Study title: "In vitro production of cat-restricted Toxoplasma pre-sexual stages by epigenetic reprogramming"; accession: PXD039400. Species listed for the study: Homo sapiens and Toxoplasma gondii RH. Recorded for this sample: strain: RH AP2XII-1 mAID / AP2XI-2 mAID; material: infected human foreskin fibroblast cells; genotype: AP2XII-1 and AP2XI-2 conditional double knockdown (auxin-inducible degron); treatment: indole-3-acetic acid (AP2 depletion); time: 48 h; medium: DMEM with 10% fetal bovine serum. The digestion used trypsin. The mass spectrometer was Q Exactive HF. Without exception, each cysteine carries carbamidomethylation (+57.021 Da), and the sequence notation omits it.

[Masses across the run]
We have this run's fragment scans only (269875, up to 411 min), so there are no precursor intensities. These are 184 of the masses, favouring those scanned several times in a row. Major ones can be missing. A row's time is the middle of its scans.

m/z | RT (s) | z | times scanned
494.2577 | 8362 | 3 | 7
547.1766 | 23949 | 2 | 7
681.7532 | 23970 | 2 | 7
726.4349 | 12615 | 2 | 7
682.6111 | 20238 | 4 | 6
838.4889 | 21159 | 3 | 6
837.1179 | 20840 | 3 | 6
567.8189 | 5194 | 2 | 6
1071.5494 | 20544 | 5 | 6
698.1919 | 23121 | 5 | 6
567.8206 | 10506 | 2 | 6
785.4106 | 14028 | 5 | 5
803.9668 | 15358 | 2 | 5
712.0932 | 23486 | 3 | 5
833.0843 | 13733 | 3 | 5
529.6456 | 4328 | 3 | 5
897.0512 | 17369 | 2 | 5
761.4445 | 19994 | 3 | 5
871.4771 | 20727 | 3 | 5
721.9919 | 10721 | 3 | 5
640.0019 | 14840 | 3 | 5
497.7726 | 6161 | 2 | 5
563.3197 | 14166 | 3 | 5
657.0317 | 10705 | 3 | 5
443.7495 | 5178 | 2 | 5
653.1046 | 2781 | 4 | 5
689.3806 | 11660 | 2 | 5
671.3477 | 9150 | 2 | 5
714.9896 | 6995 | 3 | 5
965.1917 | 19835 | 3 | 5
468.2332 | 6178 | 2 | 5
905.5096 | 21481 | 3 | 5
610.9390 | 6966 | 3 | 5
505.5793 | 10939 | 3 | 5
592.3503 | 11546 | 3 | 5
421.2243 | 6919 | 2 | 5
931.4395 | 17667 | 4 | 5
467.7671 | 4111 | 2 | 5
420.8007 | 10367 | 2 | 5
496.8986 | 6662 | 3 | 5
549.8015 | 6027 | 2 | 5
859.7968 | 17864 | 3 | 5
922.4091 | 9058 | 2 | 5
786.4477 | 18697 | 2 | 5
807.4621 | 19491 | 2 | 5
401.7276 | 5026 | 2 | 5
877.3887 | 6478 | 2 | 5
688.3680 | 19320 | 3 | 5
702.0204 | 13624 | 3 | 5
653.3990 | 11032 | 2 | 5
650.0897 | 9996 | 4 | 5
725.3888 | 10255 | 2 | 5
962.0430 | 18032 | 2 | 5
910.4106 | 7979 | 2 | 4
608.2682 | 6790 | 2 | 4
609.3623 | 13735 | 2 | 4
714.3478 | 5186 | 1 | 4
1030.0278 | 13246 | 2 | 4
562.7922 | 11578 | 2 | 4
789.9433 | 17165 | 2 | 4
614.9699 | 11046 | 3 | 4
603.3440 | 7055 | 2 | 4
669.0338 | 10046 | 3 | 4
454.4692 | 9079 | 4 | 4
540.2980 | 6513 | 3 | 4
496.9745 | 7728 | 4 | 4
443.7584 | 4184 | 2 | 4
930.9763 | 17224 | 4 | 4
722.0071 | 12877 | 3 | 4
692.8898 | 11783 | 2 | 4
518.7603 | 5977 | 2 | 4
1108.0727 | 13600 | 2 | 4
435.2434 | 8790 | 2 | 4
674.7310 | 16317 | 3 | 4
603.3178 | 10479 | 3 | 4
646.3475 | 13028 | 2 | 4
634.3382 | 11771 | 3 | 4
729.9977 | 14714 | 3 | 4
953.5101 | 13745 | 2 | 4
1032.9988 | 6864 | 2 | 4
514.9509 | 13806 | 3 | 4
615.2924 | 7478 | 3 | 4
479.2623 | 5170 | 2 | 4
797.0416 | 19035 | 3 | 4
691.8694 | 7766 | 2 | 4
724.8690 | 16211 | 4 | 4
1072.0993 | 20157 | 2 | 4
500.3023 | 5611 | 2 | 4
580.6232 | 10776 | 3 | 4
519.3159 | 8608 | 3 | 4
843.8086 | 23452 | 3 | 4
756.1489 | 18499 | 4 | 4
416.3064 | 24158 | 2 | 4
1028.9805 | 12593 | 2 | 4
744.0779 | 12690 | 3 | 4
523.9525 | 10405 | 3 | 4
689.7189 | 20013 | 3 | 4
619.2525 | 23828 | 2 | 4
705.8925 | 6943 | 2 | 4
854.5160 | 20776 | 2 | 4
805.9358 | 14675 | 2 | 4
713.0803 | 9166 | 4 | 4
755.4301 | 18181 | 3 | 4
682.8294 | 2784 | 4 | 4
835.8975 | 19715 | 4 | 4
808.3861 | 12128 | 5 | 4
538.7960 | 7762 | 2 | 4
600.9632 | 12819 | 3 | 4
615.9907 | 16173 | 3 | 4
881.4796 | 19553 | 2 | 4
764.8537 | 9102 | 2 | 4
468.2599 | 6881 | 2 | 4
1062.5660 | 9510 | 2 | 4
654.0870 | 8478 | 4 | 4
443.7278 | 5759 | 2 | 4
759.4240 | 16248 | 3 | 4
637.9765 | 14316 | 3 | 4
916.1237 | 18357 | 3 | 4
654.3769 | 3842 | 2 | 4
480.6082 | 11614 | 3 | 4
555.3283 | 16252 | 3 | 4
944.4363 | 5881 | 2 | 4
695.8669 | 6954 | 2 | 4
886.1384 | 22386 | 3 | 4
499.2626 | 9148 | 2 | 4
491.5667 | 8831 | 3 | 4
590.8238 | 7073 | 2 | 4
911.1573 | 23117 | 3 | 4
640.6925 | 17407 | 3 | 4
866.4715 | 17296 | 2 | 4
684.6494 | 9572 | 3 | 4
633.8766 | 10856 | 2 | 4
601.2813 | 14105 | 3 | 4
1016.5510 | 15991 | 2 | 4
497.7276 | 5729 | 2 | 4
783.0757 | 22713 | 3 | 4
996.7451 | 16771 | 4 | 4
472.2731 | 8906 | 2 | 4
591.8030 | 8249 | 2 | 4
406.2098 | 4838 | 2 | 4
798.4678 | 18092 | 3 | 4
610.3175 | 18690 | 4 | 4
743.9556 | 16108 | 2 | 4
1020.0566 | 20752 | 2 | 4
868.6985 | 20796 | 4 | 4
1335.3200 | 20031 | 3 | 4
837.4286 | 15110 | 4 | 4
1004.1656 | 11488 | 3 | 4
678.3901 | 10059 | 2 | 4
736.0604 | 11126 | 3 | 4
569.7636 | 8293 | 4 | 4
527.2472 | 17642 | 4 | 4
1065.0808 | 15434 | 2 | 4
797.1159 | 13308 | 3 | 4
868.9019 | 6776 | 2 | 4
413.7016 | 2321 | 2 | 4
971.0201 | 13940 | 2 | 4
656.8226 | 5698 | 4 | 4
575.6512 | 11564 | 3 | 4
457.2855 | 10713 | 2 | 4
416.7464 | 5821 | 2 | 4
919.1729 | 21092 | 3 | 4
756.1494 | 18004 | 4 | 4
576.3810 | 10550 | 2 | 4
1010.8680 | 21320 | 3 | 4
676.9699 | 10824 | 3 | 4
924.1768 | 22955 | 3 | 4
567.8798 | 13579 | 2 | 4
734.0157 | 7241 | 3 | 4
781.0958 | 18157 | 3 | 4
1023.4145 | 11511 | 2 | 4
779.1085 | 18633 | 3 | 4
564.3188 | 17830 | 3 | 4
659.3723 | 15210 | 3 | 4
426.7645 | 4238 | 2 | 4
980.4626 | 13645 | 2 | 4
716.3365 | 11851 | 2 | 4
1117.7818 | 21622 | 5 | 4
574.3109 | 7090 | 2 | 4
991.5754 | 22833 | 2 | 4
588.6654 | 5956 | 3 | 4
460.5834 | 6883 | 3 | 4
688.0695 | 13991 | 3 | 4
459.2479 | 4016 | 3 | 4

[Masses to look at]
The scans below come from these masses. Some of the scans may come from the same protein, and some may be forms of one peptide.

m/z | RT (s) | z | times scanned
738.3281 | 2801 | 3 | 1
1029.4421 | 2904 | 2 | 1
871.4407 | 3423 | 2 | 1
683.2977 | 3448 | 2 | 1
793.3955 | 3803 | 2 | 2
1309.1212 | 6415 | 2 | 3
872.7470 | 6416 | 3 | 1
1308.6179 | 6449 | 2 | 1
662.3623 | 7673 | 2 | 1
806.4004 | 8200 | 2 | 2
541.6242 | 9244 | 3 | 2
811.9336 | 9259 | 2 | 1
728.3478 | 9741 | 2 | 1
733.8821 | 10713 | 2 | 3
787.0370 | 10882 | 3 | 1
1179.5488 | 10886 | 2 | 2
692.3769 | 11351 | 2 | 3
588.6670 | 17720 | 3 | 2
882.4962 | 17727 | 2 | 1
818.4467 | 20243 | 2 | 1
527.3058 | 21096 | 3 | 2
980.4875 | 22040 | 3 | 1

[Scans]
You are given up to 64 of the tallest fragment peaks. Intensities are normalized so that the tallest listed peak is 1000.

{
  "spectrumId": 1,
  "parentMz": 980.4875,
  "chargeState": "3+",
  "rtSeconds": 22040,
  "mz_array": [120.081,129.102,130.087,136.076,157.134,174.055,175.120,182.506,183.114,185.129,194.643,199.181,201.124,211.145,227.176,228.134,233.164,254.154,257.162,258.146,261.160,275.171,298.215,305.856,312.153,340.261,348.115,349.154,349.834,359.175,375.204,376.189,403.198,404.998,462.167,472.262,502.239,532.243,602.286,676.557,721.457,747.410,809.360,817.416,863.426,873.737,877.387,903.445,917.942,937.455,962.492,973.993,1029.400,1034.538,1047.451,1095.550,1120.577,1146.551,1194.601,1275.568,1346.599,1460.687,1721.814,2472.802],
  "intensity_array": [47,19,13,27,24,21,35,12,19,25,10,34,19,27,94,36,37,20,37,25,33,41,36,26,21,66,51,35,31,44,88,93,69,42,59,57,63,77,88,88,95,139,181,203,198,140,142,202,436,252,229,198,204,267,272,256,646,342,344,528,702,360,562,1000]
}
Assigned peaks: y2 (275.171) | y5 (602.286) | y8 (1047.451) | y10 (1275.568) | y11 (1346.599) | y16++ (973.993) | b2 (185.129) | b3 (403.198) | b4 (532.243) | b6 (809.360) | y1-H2O (129.102) | y1-NH3 (130.087) | y2-H2O (257.162) | y2-NH3 (258.146) | a2 (157.134) | a3 (375.204) | internal-ALL (298.215) | internal-LLI (340.261) | internal-NYA (349.154) | internal-W(diox)EN (462.167) | imm(F) (120.081) | imm(Y) (136.076)
Putative peptide: LAW(diox)ENYALLINFLAEVECRPDDQK 40%

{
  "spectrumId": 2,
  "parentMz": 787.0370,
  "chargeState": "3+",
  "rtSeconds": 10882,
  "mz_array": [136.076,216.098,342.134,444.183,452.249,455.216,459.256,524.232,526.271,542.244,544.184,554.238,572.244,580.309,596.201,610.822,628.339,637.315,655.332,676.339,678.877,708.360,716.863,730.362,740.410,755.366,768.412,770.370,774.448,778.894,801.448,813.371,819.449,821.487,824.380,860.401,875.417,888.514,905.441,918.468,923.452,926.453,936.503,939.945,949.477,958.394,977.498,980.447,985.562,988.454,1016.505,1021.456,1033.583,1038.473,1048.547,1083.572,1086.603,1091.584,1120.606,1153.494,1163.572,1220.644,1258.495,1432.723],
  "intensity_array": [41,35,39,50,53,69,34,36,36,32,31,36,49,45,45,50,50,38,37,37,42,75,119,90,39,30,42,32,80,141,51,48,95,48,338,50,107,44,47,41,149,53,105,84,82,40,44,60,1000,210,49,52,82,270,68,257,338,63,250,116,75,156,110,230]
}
Assigned peaks: y4 (452.249) | y5 (580.309) | y7 (824.380) | y8 (923.452) | y9 (1038.473) | y10 (1153.494) | b8 (977.498) | y8-H2O (905.441) | y9-NH3 (1021.456) | imm(Y) (136.076)
Putative peptide: LVTLEEYEDLDDVDEQGFTK as its M+1 isotope 90%

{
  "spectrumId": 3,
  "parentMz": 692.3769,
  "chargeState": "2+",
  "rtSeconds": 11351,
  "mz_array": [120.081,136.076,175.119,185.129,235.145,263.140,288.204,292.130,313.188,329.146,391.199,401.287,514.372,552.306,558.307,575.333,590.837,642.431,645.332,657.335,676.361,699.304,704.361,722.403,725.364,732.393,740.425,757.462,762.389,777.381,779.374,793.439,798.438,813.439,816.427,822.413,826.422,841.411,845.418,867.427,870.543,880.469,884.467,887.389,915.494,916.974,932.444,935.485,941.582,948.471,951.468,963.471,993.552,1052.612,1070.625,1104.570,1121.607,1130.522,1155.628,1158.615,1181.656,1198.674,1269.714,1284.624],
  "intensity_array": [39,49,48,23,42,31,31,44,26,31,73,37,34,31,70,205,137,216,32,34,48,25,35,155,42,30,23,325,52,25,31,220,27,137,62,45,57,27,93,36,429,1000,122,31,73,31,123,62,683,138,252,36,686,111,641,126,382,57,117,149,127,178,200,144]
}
Assigned peaks: y1 (175.119) | y5 (575.333) | y6 (722.403) | y7 (793.439) | y8 (880.469) | y9 (993.552) | y10 (1121.607) | b2 (263.140) | b3 (391.199) | y5-NH3 (558.307) | y10-H2O++ (552.306) | b6-NH3 (645.332) | a2 (235.145) | imm(F) (120.081) | imm(Y) (136.076)
Putative peptide: VYQISAFPGVFR 99%

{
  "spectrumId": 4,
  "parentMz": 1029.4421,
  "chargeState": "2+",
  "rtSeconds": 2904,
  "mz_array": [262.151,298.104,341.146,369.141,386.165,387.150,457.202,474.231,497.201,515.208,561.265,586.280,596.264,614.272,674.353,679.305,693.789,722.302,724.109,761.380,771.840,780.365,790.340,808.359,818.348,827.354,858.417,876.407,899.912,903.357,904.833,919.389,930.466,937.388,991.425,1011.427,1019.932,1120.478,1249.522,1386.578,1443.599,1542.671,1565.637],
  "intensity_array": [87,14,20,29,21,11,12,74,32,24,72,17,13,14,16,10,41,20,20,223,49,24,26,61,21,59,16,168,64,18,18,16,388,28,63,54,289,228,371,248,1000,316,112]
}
Assigned peaks: y2 (262.151) | y4 (474.231) | y5 (561.265) | y6 (674.353) | y7 (761.380) | y8 (876.407) | y9 (991.425) | y10 (1120.478) | y11 (1249.522) | y12 (1386.578) | y12++ (693.789) | y13 (1443.599) | y13++ (722.302) | y14 (1542.671) | y14++ (771.840) | b4 (387.150) | b5 (515.208) | b6 (614.272) | b8 (808.359) | y4-NH3 (457.202) | y15-NH3++ (827.354) | b3-H2O (298.104) | b4-H2O (369.141) | b5-H2O (497.201) | b6-H2O (596.264) | b8-H2O (790.340) | b9-H2O (919.389) | b15-H2O (1565.637) | a6 (586.280) | a8 (780.365) | prec-H2O++ (1019.932) | internal-EGAQ (386.165)
Putative peptide: EEGAQVGHEEDDSLSPDSR as its M+1 isotope 99%

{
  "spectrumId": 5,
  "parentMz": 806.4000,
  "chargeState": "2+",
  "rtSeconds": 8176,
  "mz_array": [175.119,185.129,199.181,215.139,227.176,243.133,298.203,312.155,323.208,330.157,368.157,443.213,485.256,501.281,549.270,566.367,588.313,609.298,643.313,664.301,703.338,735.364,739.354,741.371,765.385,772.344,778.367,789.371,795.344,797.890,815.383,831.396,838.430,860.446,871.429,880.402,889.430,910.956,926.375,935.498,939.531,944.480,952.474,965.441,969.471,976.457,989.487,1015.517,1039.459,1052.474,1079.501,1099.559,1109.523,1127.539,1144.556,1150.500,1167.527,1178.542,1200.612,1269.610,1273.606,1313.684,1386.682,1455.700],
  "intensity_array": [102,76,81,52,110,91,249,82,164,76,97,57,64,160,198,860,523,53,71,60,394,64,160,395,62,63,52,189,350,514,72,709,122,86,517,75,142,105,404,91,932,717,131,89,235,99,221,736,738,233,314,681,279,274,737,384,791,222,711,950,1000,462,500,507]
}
Assigned peaks: y1 (175.119) | y3 (485.256) | y5 (643.313) | y7 (871.429) | y11 (1269.610) | y12 (1455.700) | b6 (741.371) | b8 (969.471) | b10 (1127.539) | b10-H2O (1109.523) | a10 (1099.559) | prec-NH3++ (797.890)
Putative peptide: RWPSVDEVGTFYR 99%
Looks chimeric with: LLLEEALQDSPQTR [z=2] - b2 (227.176) | y4 (501.281) | y5 (588.313) | y6 (703.338) | y7 (831.396) | y8 (944.480) | y9 (1015.517) | y10 (1144.556) | y11 (1273.606) | y12 (1386.682)

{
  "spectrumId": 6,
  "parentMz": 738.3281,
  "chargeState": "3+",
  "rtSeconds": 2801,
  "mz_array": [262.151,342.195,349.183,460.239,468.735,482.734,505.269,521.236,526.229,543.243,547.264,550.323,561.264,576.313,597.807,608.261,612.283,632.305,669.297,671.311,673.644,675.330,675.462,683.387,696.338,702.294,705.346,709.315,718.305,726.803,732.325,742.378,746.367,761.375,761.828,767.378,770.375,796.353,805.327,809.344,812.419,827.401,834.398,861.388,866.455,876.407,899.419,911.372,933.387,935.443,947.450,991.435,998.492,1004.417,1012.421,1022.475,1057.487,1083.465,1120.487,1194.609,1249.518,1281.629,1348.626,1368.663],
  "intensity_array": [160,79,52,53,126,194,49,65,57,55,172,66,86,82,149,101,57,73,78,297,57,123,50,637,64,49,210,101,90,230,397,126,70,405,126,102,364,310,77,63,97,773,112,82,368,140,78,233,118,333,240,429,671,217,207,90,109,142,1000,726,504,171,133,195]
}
Assigned peaks: y2 (262.151) | y5 (561.264) | y7 (761.375) | y8 (876.407) | y9 (991.435) | y10 (1120.487) | y11 (1249.518) | b6 (671.311) | b7 (770.375) | b8 (827.401) | b9++ (482.734) | b12++ (669.297) | b13++ (726.803) | b5-NH3 (526.229) | prec-H2O+++ (732.325)
Putative peptide: REEGAQVGHEEDDSLSPDSR 99%
Looks chimeric with: QEKPAEKPAETPVATSPTATDSTSGDSSR [z=4] - y3 (349.183) | y6 (608.261) | y7 (709.315) | y9 (911.372) | y10 (1012.421)

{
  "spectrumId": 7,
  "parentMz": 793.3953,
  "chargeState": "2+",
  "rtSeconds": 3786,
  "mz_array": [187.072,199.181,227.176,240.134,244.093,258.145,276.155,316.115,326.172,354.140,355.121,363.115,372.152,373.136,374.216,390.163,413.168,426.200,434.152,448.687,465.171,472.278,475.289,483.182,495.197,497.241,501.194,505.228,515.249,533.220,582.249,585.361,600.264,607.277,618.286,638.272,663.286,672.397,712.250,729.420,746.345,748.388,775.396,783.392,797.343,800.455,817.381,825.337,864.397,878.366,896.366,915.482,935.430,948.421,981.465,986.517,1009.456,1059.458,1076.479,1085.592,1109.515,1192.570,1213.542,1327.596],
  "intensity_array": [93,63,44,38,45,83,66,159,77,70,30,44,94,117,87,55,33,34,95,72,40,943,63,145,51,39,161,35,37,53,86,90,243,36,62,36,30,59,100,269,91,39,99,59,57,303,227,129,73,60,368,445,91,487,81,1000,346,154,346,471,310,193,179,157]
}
Assigned peaks: y2 (276.155) | y4 (472.278) | y5 (585.361) | y6 (672.397) | y7 (729.420) | y8 (800.455) | y9 (915.482) | y10 (986.517) | y11 (1085.592) | b2 (187.072) | b3 (316.115) | b4 (373.136) | b5 (501.194) | b6 (600.264) | y2-H2O (258.145) | b4-H2O (355.121) | b5-H2O (483.182) | b6-H2O (582.249) | b10-H2O (896.366) | internal-GEG (244.093) | internal-PVE (326.172) | internal-GEGQ (372.152)
Putative peptide: (ac)-SGEGQVADAGSLPVEK 90%

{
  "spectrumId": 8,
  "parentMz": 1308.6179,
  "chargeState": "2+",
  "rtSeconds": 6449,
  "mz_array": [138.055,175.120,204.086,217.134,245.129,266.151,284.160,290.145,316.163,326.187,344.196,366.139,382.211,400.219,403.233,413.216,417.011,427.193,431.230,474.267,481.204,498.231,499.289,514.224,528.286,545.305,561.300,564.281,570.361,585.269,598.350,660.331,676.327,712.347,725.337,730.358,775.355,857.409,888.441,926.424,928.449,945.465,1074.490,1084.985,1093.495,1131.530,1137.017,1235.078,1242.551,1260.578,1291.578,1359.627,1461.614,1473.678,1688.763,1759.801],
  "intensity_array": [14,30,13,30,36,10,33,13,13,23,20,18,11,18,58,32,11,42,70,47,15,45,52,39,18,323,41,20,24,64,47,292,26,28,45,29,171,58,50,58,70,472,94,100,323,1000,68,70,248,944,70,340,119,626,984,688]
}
Assigned peaks: y1 (175.120) | y2 (290.145) | y3 (403.233) | y4 (474.267) | y5 (545.305) | y6 (660.331) | y7 (775.355) | y8 (888.441) | y9 (945.465) | y10 (1074.490) | y11 (1131.530) | y12 (1260.578) | y13 (1359.627) | y14 (1473.678) | y16 (1688.763) | y17 (1759.801) | y21++ (1093.495) | y22++ (1137.017) | y24++ (1235.078) | b2 (245.129) | b3 (344.196) | b4 (431.230) | b5 (528.286) | b8 (857.409) | b9 (928.449) | y12-H2O (1242.551) | y21-NH3++ (1084.985) | b3-H2O (326.187) | b4-H2O (413.216) | a2 (217.134) | internal-PVS-H2O (266.151) | internal-PVS (284.160) | internal-PSNQ (427.193) | internal-PSNQA (498.231)
Putative peptide: FPVSPSNQASQNVEGEGLDDAALDR 99%

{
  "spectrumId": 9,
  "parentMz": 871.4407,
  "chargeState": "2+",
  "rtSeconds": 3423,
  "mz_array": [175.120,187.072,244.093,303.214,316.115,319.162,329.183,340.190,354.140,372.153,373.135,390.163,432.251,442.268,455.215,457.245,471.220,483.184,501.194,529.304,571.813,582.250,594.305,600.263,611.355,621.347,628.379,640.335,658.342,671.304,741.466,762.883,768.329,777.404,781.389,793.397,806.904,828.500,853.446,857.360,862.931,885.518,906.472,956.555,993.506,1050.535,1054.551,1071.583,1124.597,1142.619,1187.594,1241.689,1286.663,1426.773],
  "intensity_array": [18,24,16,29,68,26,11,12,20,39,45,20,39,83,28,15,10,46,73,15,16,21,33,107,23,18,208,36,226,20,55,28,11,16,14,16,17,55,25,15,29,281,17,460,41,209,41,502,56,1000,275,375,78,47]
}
Compared with scan 7, this peptide measures about 156.09 Da heavier. Recurring here: scan 7's b2, b3, b4, b5 and b6. Moved by the same mass: scan 7's y4 to 628.379 (y5 here), y5 to 741.466 (y6 here), y6 to 828.500 (y7 here), y7 to 885.518 (y8 here), y8 to 956.555 (y9 here).
Assigned peaks: y1 (175.120) | y2 (303.214) | y5 (628.379) | y6 (741.466) | y7 (828.500) | y8 (885.518) | y9 (956.555) | y10 (1071.583) | y11 (1142.619) | y11++ (571.813) | y12 (1241.689) | y12++ (621.347) | y14 (1426.773) | b2 (187.072) | b3 (316.115) | b4 (373.135) | b5 (501.194) | b6 (600.263) | b7 (671.304) | b9 (857.360) | y5-NH3 (611.355) | y10-NH3 (1054.551) | b5-H2O (483.184) | b6-H2O (582.250) | prec-NH3++ (862.931) | internal-GEG (244.093) | internal-AGSL (329.183) | internal-GEGQ (372.153)
Putative peptide: (ac)-SGEGQVADAGSLPVEKR 99%

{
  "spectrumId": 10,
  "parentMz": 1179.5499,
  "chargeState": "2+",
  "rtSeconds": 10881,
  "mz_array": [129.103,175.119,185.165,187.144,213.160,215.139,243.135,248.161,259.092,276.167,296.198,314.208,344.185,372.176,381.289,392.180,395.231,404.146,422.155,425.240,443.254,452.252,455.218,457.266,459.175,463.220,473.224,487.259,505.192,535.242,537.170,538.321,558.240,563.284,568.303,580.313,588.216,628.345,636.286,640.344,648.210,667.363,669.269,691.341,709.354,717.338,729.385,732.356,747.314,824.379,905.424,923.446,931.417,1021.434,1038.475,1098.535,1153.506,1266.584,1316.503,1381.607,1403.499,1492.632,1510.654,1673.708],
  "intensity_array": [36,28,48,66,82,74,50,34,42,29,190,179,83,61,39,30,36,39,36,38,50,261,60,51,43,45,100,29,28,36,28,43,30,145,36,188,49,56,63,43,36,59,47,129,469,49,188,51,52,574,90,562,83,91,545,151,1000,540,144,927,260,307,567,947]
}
Assigned peaks: y2 (248.161) | y3 (395.231) | y4 (452.252) | y5 (580.313) | y6 (709.354) | y7 (824.379) | y8 (923.446) | y9 (1038.475) | y10 (1153.506) | y11 (1266.584) | y12 (1381.607) | y13 (1510.654) | y14 (1673.708) | b2 (213.160) | b3 (314.208) | y1-H2O (129.103) | y5-NH3 (563.284) | y6-H2O (691.341) | y9-NH3 (1021.434) | y13-H2O (1492.632) | y13-NH3++ (747.314) | b3-H2O (296.198) | b5-H2O (538.321) | b6-H2O (667.363) | a2 (185.165) | internal-TL-CO (187.144) | internal-TL (215.139) | internal-LE (243.135) | internal-EE (259.092) | internal-TLE (344.185) | internal-LEE (372.176) | internal-EEY-H2O (404.146) | internal-EEY (422.155) | internal-VTLE (443.254) | internal-DLDD (459.175) | internal-TLEE (473.224) | internal-LEEY (535.242)
Putative peptide: LVTLEEYEDLDDVDEQGFTK 95%

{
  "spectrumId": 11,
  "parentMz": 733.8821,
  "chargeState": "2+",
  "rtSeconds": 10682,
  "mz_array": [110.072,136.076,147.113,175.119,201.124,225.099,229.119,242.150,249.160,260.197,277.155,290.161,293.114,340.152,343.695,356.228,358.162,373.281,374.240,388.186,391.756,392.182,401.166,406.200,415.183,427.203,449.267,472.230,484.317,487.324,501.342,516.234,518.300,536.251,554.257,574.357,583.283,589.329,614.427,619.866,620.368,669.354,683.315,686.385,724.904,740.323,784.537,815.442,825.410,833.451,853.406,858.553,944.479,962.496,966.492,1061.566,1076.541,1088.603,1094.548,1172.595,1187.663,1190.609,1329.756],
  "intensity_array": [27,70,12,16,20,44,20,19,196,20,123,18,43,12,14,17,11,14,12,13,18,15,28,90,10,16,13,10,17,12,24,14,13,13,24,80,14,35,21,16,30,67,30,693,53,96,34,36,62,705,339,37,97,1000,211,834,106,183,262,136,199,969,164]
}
Assigned peaks: y1 (175.119) | y4 (518.300) | y5 (589.329) | y6 (686.385) | y6++ (343.695) | y7 (833.451) | y8 (962.496) | y9 (1061.566) | y10 (1190.609) | b2 (277.155) | b3 (406.200) | y6-NH3 (669.354) | y7-H2O (815.442) | y8-H2O (944.479) | y10-H2O (1172.595) | b3-H2O (388.186) | a2 (249.160) | internal-EV-CO (201.124) | internal-EV (229.119) | internal-YE (293.114) | internal-EVE-H2O (340.152) | internal-EVE (358.162) | internal-YEV (392.182) | imm(Y) (136.076)
Putative peptide: LYEVEFPALTER 99%

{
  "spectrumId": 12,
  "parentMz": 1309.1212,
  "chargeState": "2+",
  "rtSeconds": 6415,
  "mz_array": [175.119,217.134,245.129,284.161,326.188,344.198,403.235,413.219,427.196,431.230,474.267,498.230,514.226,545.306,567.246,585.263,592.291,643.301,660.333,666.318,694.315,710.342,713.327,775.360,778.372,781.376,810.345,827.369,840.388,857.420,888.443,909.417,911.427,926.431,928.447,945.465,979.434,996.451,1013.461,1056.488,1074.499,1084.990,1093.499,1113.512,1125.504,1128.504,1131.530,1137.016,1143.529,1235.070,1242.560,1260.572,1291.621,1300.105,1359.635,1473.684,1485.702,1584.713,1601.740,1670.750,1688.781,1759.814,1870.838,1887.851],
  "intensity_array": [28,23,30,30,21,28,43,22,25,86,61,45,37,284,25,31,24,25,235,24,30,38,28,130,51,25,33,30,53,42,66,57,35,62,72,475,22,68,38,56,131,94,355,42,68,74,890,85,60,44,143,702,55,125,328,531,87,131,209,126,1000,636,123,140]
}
Assigned peaks: y1 (175.119) | y3 (403.235) | y4 (474.267) | y5 (545.306) | y6 (660.333) | y7 (775.360) | y8 (888.443) | y9 (945.465) | y10 (1074.499) | y11 (1131.530) | y12 (1260.572) | y13 (1359.635) | y14 (1473.684) | y15 (1601.740) | y16 (1688.781) | y17 (1759.814) | y21++ (1093.499) | y22++ (1137.016) | y24++ (1235.070) | b2 (245.129) | b3 (344.198) | b4 (431.230) | b8 (857.420) | b9 (928.447) | b14 (1485.702) | y6-NH3 (643.301) | y10-H2O (1056.488) | y11-H2O (1113.512) | y12-H2O (1242.560) | y15-NH3 (1584.713) | y16-H2O (1670.750) | y18-NH3 (1870.838) | y21-NH3++ (1084.990) | y22-NH3++ (1128.504) | b3-H2O (326.188) | b4-H2O (413.219) | b8-NH3 (840.388) | b9-NH3 (911.427) | a2 (217.134) | prec-NH3++ (1300.105) | internal-PVS (284.161) | internal-PSNQ (427.196) | internal-PSNQA (498.230) | internal-PSNQAS (585.263)
Putative peptide: FPVSPSNQASQNVEGEGLDDAALDR as its M+1 isotope 99%

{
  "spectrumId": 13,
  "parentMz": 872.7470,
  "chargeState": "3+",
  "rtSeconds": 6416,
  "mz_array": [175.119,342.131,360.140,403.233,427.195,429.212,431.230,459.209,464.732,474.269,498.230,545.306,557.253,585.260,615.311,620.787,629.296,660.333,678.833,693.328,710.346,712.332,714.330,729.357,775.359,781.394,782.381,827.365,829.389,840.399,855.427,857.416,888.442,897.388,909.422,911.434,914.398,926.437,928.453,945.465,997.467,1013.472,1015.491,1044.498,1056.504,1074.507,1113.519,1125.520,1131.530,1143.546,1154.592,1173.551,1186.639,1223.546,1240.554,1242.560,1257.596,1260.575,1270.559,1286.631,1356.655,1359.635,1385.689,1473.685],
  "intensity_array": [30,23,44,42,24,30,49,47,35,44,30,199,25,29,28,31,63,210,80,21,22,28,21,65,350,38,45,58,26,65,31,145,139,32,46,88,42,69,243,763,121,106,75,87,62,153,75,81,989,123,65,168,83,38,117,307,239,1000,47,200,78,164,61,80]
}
Same neutral mass as scan 8, in a different charge state. Recurring here: that scan's y7, y8, y9, y10, y11, y12, y13 and y14.
Assigned peaks: y1 (175.119) | y3 (403.233) | y4 (474.269) | y5 (545.306) | y6 (660.333) | y7 (775.359) | y8 (888.442) | y9 (945.465) | y10 (1074.507) | y11 (1131.530) | y12 (1260.575) | y13 (1359.635) | y14 (1473.685) | b4 (431.230) | b6 (615.311) | b7 (729.357) | b8 (857.416) | b9 (928.453) | b10 (1015.491) | b11 (1143.546) | b12 (1257.596) | b13 (1356.655) | y10-H2O (1056.504) | y11-H2O (1113.519) | y12-H2O (1242.560) | b7-NH3 (712.332) | b9-NH3 (911.434) | b10-H2O (997.467) | b12-NH3 (1240.554) | internal-PSNQ (427.195) | internal-SQNV (429.212) | internal-PSNQA (498.230) | internal-PSNQAS (585.260)
Putative peptide: FPVSPSNQASQNVEGEGLDDAALDR 95%

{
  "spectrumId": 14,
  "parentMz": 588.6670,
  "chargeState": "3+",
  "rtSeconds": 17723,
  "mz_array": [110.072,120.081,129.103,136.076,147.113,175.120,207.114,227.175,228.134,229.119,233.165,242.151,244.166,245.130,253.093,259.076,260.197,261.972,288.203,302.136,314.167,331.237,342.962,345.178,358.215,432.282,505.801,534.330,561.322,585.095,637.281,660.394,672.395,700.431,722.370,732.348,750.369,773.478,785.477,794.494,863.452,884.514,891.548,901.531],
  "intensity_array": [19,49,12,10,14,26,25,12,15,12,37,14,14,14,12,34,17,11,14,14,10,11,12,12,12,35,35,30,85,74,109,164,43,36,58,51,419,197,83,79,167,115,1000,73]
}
Assigned peaks: y1 (147.113) | y2 (260.197) | y3 (331.237) | y4 (432.282) | y5 (561.322) | y6 (660.394) | y7 (773.478) | y8 (901.531) | b3 (345.178) | b5 (637.281) | b6 (750.369) | b7 (863.452) | y1-H2O (129.103) | y8-NH3 (884.514) | a6 (722.370) | internal-LL (227.175) | internal-VE (229.119) | internal-LQ (242.151) | internal-ETA (302.136) | imm(Y) (136.076)
Putative peptide: KSEYELLQLVETAIK 99%

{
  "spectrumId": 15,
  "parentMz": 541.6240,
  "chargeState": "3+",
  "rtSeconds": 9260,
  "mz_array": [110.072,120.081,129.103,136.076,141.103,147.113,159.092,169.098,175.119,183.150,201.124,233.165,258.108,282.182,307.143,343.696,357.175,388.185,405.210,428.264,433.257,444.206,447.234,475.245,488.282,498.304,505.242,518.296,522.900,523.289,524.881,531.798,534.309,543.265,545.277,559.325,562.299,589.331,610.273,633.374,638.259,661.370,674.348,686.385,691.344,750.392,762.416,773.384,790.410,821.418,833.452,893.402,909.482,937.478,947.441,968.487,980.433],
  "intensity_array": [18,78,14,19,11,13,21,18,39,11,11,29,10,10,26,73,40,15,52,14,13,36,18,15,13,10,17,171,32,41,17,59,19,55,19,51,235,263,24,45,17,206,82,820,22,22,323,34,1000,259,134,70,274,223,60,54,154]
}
Against scan 11, this peptide measures about 156.10 Da heavier. Shared peaks include that scan's y1, y4, y5, y6, y6++ and y7. Shifted by that mass: scan 11's b2 to 433.257 (b3 here), b3 to 562.299 (b4 here).
Assigned peaks: y1 (175.119) | y3 (405.210) | y4 (518.296) | y5 (589.331) | y6 (686.385) | y6++ (343.696) | y7 (833.452) | b3 (433.257) | b4 (562.299) | b5 (661.370) | b6 (790.410) | b7 (937.478) | y3-NH3 (388.185) | b4-NH3 (545.277) | b6-NH3 (773.384) | a5 (633.374) | a6 (762.416) | a7 (909.482) | internal-PA-CO (141.103) | internal-PA (169.098) | internal-PAL (282.182) | imm(F) (120.081) | imm(Y) (136.076)
Putative peptide: RLYEVEFPALTER 99%

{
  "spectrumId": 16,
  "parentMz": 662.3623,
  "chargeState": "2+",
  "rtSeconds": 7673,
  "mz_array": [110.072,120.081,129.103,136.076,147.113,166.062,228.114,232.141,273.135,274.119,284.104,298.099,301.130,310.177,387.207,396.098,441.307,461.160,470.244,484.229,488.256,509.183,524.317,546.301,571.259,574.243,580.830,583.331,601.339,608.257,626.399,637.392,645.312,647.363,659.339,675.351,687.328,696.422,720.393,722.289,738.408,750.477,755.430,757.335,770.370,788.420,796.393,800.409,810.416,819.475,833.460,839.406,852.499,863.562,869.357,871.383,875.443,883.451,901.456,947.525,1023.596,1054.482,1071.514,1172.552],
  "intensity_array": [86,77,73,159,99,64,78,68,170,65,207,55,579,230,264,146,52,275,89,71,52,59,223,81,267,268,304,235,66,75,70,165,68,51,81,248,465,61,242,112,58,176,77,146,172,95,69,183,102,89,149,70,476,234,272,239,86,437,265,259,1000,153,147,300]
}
Assigned peaks: y1 (147.113) | y2 (310.177) | y5 (637.392) | y6 (750.477) | y7 (863.562) | y8 (1023.596) | y9++ (580.830) | b2 (301.130) | b3 (461.160) | b4 (574.243) | b5 (687.328) | b6 (800.409) | b7 (901.456) | y1-H2O (129.103) | b7-H2O (883.451) | a2 (273.135) | a5 (659.339) | internal-HC (298.099) | internal-CLI (387.207) | internal-LIIT (441.307) | imm(H) (110.072) | imm(Y) (136.076)
Putative peptide: YHCLIITLYK 99%

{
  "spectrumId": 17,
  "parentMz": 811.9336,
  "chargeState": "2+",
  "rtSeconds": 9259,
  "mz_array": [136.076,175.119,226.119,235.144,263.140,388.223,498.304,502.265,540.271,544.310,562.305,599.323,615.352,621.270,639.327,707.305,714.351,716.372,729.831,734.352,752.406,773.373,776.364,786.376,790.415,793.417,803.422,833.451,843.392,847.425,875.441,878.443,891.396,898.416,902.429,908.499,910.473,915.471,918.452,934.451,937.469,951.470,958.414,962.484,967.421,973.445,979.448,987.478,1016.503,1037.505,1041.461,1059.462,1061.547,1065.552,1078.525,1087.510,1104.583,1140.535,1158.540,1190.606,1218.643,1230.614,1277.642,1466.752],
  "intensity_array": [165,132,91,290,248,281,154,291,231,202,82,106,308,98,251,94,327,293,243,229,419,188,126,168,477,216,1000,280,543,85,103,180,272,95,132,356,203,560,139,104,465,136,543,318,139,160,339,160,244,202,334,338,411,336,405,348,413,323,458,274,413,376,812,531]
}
Same neutral mass as scan 15, at another charge and at about the same time. The peaks in common include that scan's b4, b6, b7, y1 and y7.
Assigned peaks: y1 (175.119) | y7 (833.451) | y8 (962.484) | y9 (1061.547) | y10 (1190.606) | y12 (1466.752) | b4 (562.305) | b6 (790.415) | b7 (937.469) | b10 (1218.643) | b6-NH3 (773.373) | b8-H2O (1016.503) | b12-NH3++ (716.372) | prec-NH3++ (803.422) | imm(Y) (136.076)
Putative peptide: RLYEVEFPALTER 99%
Looks chimeric with: YVVPPQYLDEDTVYHLNPSGK [z=3] - b2 (263.140) | y5 (502.265) | y7 (752.406) | y8 (915.471) | y11 (1230.614)

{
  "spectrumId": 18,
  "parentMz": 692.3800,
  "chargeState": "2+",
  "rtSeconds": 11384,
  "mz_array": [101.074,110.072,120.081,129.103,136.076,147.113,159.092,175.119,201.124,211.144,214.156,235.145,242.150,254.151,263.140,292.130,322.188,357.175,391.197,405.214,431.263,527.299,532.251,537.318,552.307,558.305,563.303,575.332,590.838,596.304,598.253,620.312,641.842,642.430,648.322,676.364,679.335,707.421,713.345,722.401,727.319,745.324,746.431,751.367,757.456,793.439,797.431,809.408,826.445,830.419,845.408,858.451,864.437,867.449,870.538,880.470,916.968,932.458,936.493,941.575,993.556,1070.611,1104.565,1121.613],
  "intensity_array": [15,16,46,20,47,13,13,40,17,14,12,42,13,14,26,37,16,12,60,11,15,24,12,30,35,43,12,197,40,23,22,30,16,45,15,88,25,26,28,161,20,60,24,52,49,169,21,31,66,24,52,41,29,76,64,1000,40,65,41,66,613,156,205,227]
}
The same precursor as scan 3. Recurring here: scan 3's b3, y1, y5, y6, y7, y8, y9 and y10.
Assigned peaks: y1 (175.119) | y2 (322.188) | y5 (575.332) | y6 (722.401) | y7 (793.439) | y8 (880.470) | y9 (993.556) | y10 (1121.613) | b2 (263.140) | b3 (391.197) | y5-NH3 (558.305) | y10-H2O++ (552.307) | a2 (235.145) | internal-IS (201.124) | internal-QI-CO (214.156) | internal-QI (242.150) | internal-PGV (254.151) | internal-YQ (292.130) | internal-YQI (405.214) | imm(F) (120.081) | imm(Y) (136.076)
Putative peptide: VYQISAFPGVFR 99%

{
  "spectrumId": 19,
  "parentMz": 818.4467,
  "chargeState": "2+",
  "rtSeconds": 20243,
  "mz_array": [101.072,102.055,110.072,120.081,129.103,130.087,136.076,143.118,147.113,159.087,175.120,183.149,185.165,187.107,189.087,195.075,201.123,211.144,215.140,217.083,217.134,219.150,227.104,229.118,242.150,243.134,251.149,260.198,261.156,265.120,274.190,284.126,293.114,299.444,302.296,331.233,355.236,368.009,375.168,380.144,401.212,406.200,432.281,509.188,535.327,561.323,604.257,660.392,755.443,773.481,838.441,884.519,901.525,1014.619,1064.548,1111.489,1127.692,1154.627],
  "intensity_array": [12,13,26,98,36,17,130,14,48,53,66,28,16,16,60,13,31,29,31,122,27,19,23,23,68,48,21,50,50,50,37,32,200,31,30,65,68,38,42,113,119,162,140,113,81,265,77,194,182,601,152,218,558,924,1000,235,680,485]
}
Against scan 14, the neutral mass is about 128.10 Da lighter. Recurring here: that scan's y1, y2, y3, y4, y5, y6 and y7. Shifted by that mass: scan 14's b3 to 217.083 (b2 here), b5 to 509.188 (b4 here).
Assigned peaks: y1 (147.113) | y2 (260.198) | y3 (331.233) | y4 (432.281) | y5 (561.323) | y6 (660.392) | y7 (773.481) | y9 (1014.619) | y10 (1127.692) | b2 (217.083) | b3 (380.144) | b4 (509.188) | y1-H2O (129.103) | y1-NH3 (130.087) | b5-H2O (604.257) | a2 (189.087) | internal-VE-CO (201.123) | internal-EL-CO (215.140) | internal-VE (229.118) | internal-LQ (242.150) | internal-EL (243.134) | internal-EY-CO (265.120) | internal-EY (293.114) | internal-LLQ (355.236) | internal-YEL (406.200) | imm(Q) (101.072) | imm(E) (102.055) | imm(Y) (136.076)
Putative peptide: SEYELLQLVETAIK 99%

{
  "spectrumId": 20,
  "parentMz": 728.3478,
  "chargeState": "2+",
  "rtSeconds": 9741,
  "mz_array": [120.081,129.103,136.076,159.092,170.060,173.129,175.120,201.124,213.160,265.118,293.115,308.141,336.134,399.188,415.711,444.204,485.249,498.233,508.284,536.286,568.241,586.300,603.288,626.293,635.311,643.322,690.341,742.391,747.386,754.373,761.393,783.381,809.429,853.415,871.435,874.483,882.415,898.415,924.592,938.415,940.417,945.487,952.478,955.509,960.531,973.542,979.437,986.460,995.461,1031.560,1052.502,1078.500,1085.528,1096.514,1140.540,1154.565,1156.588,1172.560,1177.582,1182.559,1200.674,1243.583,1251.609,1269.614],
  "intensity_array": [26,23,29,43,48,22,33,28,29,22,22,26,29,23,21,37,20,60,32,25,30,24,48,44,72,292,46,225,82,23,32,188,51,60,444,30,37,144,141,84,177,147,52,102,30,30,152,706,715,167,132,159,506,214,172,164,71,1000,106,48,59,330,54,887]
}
Against scan 5, this peptide measures about 156.10 Da lighter. The peaks in common include that scan's y1, y3, y5, y7 and y11.
Assigned peaks: y1 (175.120) | y3 (485.249) | y4 (586.300) | y5 (643.322) | y6 (742.391) | y7 (871.435) | y8 (986.460) | y9 (1085.528) | y10 (1172.560) | y11 (1269.614) | y11++ (635.311) | y5-NH3 (626.293) | y7-H2O (853.415) | y11-H2O (1251.609) | internal-PSVD (399.188) | imm(F) (120.081) | imm(Y) (136.076) | imm(W) (159.092)
Putative peptide: WPSVDEVGTFYR 99%

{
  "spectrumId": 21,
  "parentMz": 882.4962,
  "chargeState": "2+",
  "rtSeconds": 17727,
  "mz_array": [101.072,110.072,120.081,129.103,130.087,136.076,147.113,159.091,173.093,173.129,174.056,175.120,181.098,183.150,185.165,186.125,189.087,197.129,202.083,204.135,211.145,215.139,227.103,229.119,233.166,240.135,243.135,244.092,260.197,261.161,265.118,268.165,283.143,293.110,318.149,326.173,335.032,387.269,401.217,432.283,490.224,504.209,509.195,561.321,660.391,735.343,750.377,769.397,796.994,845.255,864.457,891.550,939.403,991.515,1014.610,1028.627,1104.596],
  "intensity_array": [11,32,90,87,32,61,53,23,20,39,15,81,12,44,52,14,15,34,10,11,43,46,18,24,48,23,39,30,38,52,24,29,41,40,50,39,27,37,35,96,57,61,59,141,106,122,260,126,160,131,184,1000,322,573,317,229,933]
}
Same neutral mass as scan 14, at another charge and at about the same time. Recurring here: scan 14's b6, y1, y2, y4, y5 and y6.
Assigned peaks: y1 (147.113) | y2 (260.197) | y4 (432.283) | y5 (561.321) | y6 (660.391) | y9 (1014.610) | b6 (750.377) | b8 (991.515) | b9 (1104.596) | y1-H2O (129.103) | y1-NH3 (130.087) | b4-H2O (490.224) | internal-TA (173.093) | internal-EL-CO (215.139) | internal-VE (229.119) | internal-EL (243.135) | imm(Q) (101.072) | imm(Y) (136.076)
Putative peptide: KSEYELLQLVETAIK 99%

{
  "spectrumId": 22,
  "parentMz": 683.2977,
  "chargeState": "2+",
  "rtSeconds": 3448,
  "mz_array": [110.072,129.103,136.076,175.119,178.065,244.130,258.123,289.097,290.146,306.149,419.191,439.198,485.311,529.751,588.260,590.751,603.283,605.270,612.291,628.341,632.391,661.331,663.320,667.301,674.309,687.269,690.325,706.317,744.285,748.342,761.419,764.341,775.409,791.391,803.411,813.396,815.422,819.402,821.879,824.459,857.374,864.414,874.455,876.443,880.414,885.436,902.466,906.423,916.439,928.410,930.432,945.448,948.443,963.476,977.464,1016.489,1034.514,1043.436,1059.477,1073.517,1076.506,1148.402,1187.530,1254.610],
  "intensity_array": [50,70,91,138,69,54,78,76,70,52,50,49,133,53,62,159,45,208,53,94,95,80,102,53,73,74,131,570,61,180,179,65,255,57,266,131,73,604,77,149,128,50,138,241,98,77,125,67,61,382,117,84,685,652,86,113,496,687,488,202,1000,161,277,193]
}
Assigned peaks: y1 (175.119) | y2 (290.146) | y3 (419.191) | y4 (605.270) | y5 (706.317) | y6 (819.402) | y7 (948.443) | y8 (1076.506) | b2 (289.097) | y7-H2O (930.432) | y8-NH3 (1059.477) | y8-H2O++ (529.751) | y9-NH3 (1187.530)
Putative peptide: CQQEITWEDR as its M+1 isotope 98%

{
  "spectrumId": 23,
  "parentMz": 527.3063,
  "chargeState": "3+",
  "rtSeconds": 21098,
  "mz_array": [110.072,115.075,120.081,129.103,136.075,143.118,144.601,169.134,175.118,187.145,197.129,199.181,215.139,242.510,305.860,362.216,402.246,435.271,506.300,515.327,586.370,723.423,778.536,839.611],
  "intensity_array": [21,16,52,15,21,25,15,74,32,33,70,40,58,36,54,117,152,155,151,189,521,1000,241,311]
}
Assigned peaks: y1 (175.118) | y3 (402.246) | y4 (515.327) | y5 (586.370) | y6 (723.423) | y6++ (362.216) | internal-PV-CO (169.134) | internal-PV (197.129) | internal-LHAL (435.271) | imm(H) (110.072) | imm(F) (120.081)
Putative peptide: ASPVLEFLHALVQR 90%

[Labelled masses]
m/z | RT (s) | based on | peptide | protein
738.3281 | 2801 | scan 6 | REEGAQVGHEEDDSLSPDSR | Eukaryotic translation initiation factor 3 subunit L (B9PFX5)
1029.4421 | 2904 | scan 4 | EEGAQVGHEEDDSLSPDSR as its M+1 isotope | Eukaryotic translation initiation factor 3 subunit L (B9PFX5)
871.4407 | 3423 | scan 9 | (ac)-SGEGQVADAGSLPVEKR | Eukaryotic translation initiation factor 3 subunit L (B9PFX5)
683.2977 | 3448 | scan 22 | CQQEITWEDR as its M+1 isotope | Eukaryotic translation initiation factor 3 subunit L (B9PFX5)
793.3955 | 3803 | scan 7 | (ac)-SGEGQVADAGSLPVEK | Eukaryotic translation initiation factor 3 subunit L (B9PFX5)
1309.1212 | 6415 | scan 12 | FPVSPSNQASQNVEGEGLDDAALDR as its M+1 isotope | Eukaryotic translation initiation factor 3 subunit L (B9PFX5)
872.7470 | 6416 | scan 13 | FPVSPSNQASQNVEGEGLDDAALDR | Eukaryotic translation initiation factor 3 subunit L (B9PFX5)
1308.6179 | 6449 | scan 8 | FPVSPSNQASQNVEGEGLDDAALDR | Eukaryotic translation initiation factor 3 subunit L (B9PFX5)
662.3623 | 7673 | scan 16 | YHCLIITLYK | Eukaryotic translation initiation factor 3 subunit L (B9PFX5)
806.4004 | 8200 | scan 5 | RWPSVDEVGTFYR | Eukaryotic translation initiation factor 3 subunit L (B9PFX5)
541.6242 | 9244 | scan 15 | RLYEVEFPALTER | Eukaryotic translation initiation factor 3 subunit L (B9PFX5)
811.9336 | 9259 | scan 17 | RLYEVEFPALTER | Eukaryotic translation initiation factor 3 subunit L (B9PFX5)
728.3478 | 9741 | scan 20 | WPSVDEVGTFYR | Eukaryotic translation initiation factor 3 subunit L (B9PFX5)
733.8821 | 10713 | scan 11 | LYEVEFPALTER | Eukaryotic translation initiation factor 3 subunit L (B9PFX5)
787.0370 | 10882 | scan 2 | LVTLEEYEDLDDVDEQGFTK as its M+1 isotope | Uncharacterized protein (A0A125YXS2)
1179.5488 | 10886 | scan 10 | LVTLEEYEDLDDVDEQGFTK | Uncharacterized protein (A0A125YXS2)
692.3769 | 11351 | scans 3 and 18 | VYQISAFPGVFR | Uncharacterized protein (A0A125YXS2)
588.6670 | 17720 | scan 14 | KSEYELLQLVETAIK | Uncharacterized protein (A0A125YXS2)
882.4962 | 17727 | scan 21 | KSEYELLQLVETAIK | Uncharacterized protein (A0A125YXS2)
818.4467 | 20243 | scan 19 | SEYELLQLVETAIK | Uncharacterized protein (A0A125YXS2)
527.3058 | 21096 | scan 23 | ASPVLEFLHALVQR | Eukaryotic translation initiation factor 3 subunit L (B9PFX5)
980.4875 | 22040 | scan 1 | LAW(diox)ENYALLINFLAEVECRPDDQK (only a guess) | Eukaryotic translation initiation factor 3 subunit L (B9PFX5), if the peptide is right

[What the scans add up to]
- Scans 2, 3, 10, 14, 18, 19 and 21: 4 peptides of Uncharacterized protein (TGVEG_288570, A0A125YXS2, Toxoplasma gondii). These scans cover residues 296-327 and 351-365 of its 417 residues.
- Scans 4, 5, 6, 7, 8, 9, 11, 12, 13, 15, 16, 17, 20, 22 and 23: 12 peptides of Eukaryotic translation initiation factor 3 subunit L (BN1205_020700, B9PFX5, Toxoplasma gondii). These scans cover residues 2-62, 95-107, 113-125, 130-139, 150-159 and 244-257 of its 639 residues. Scan 1 may belong here too.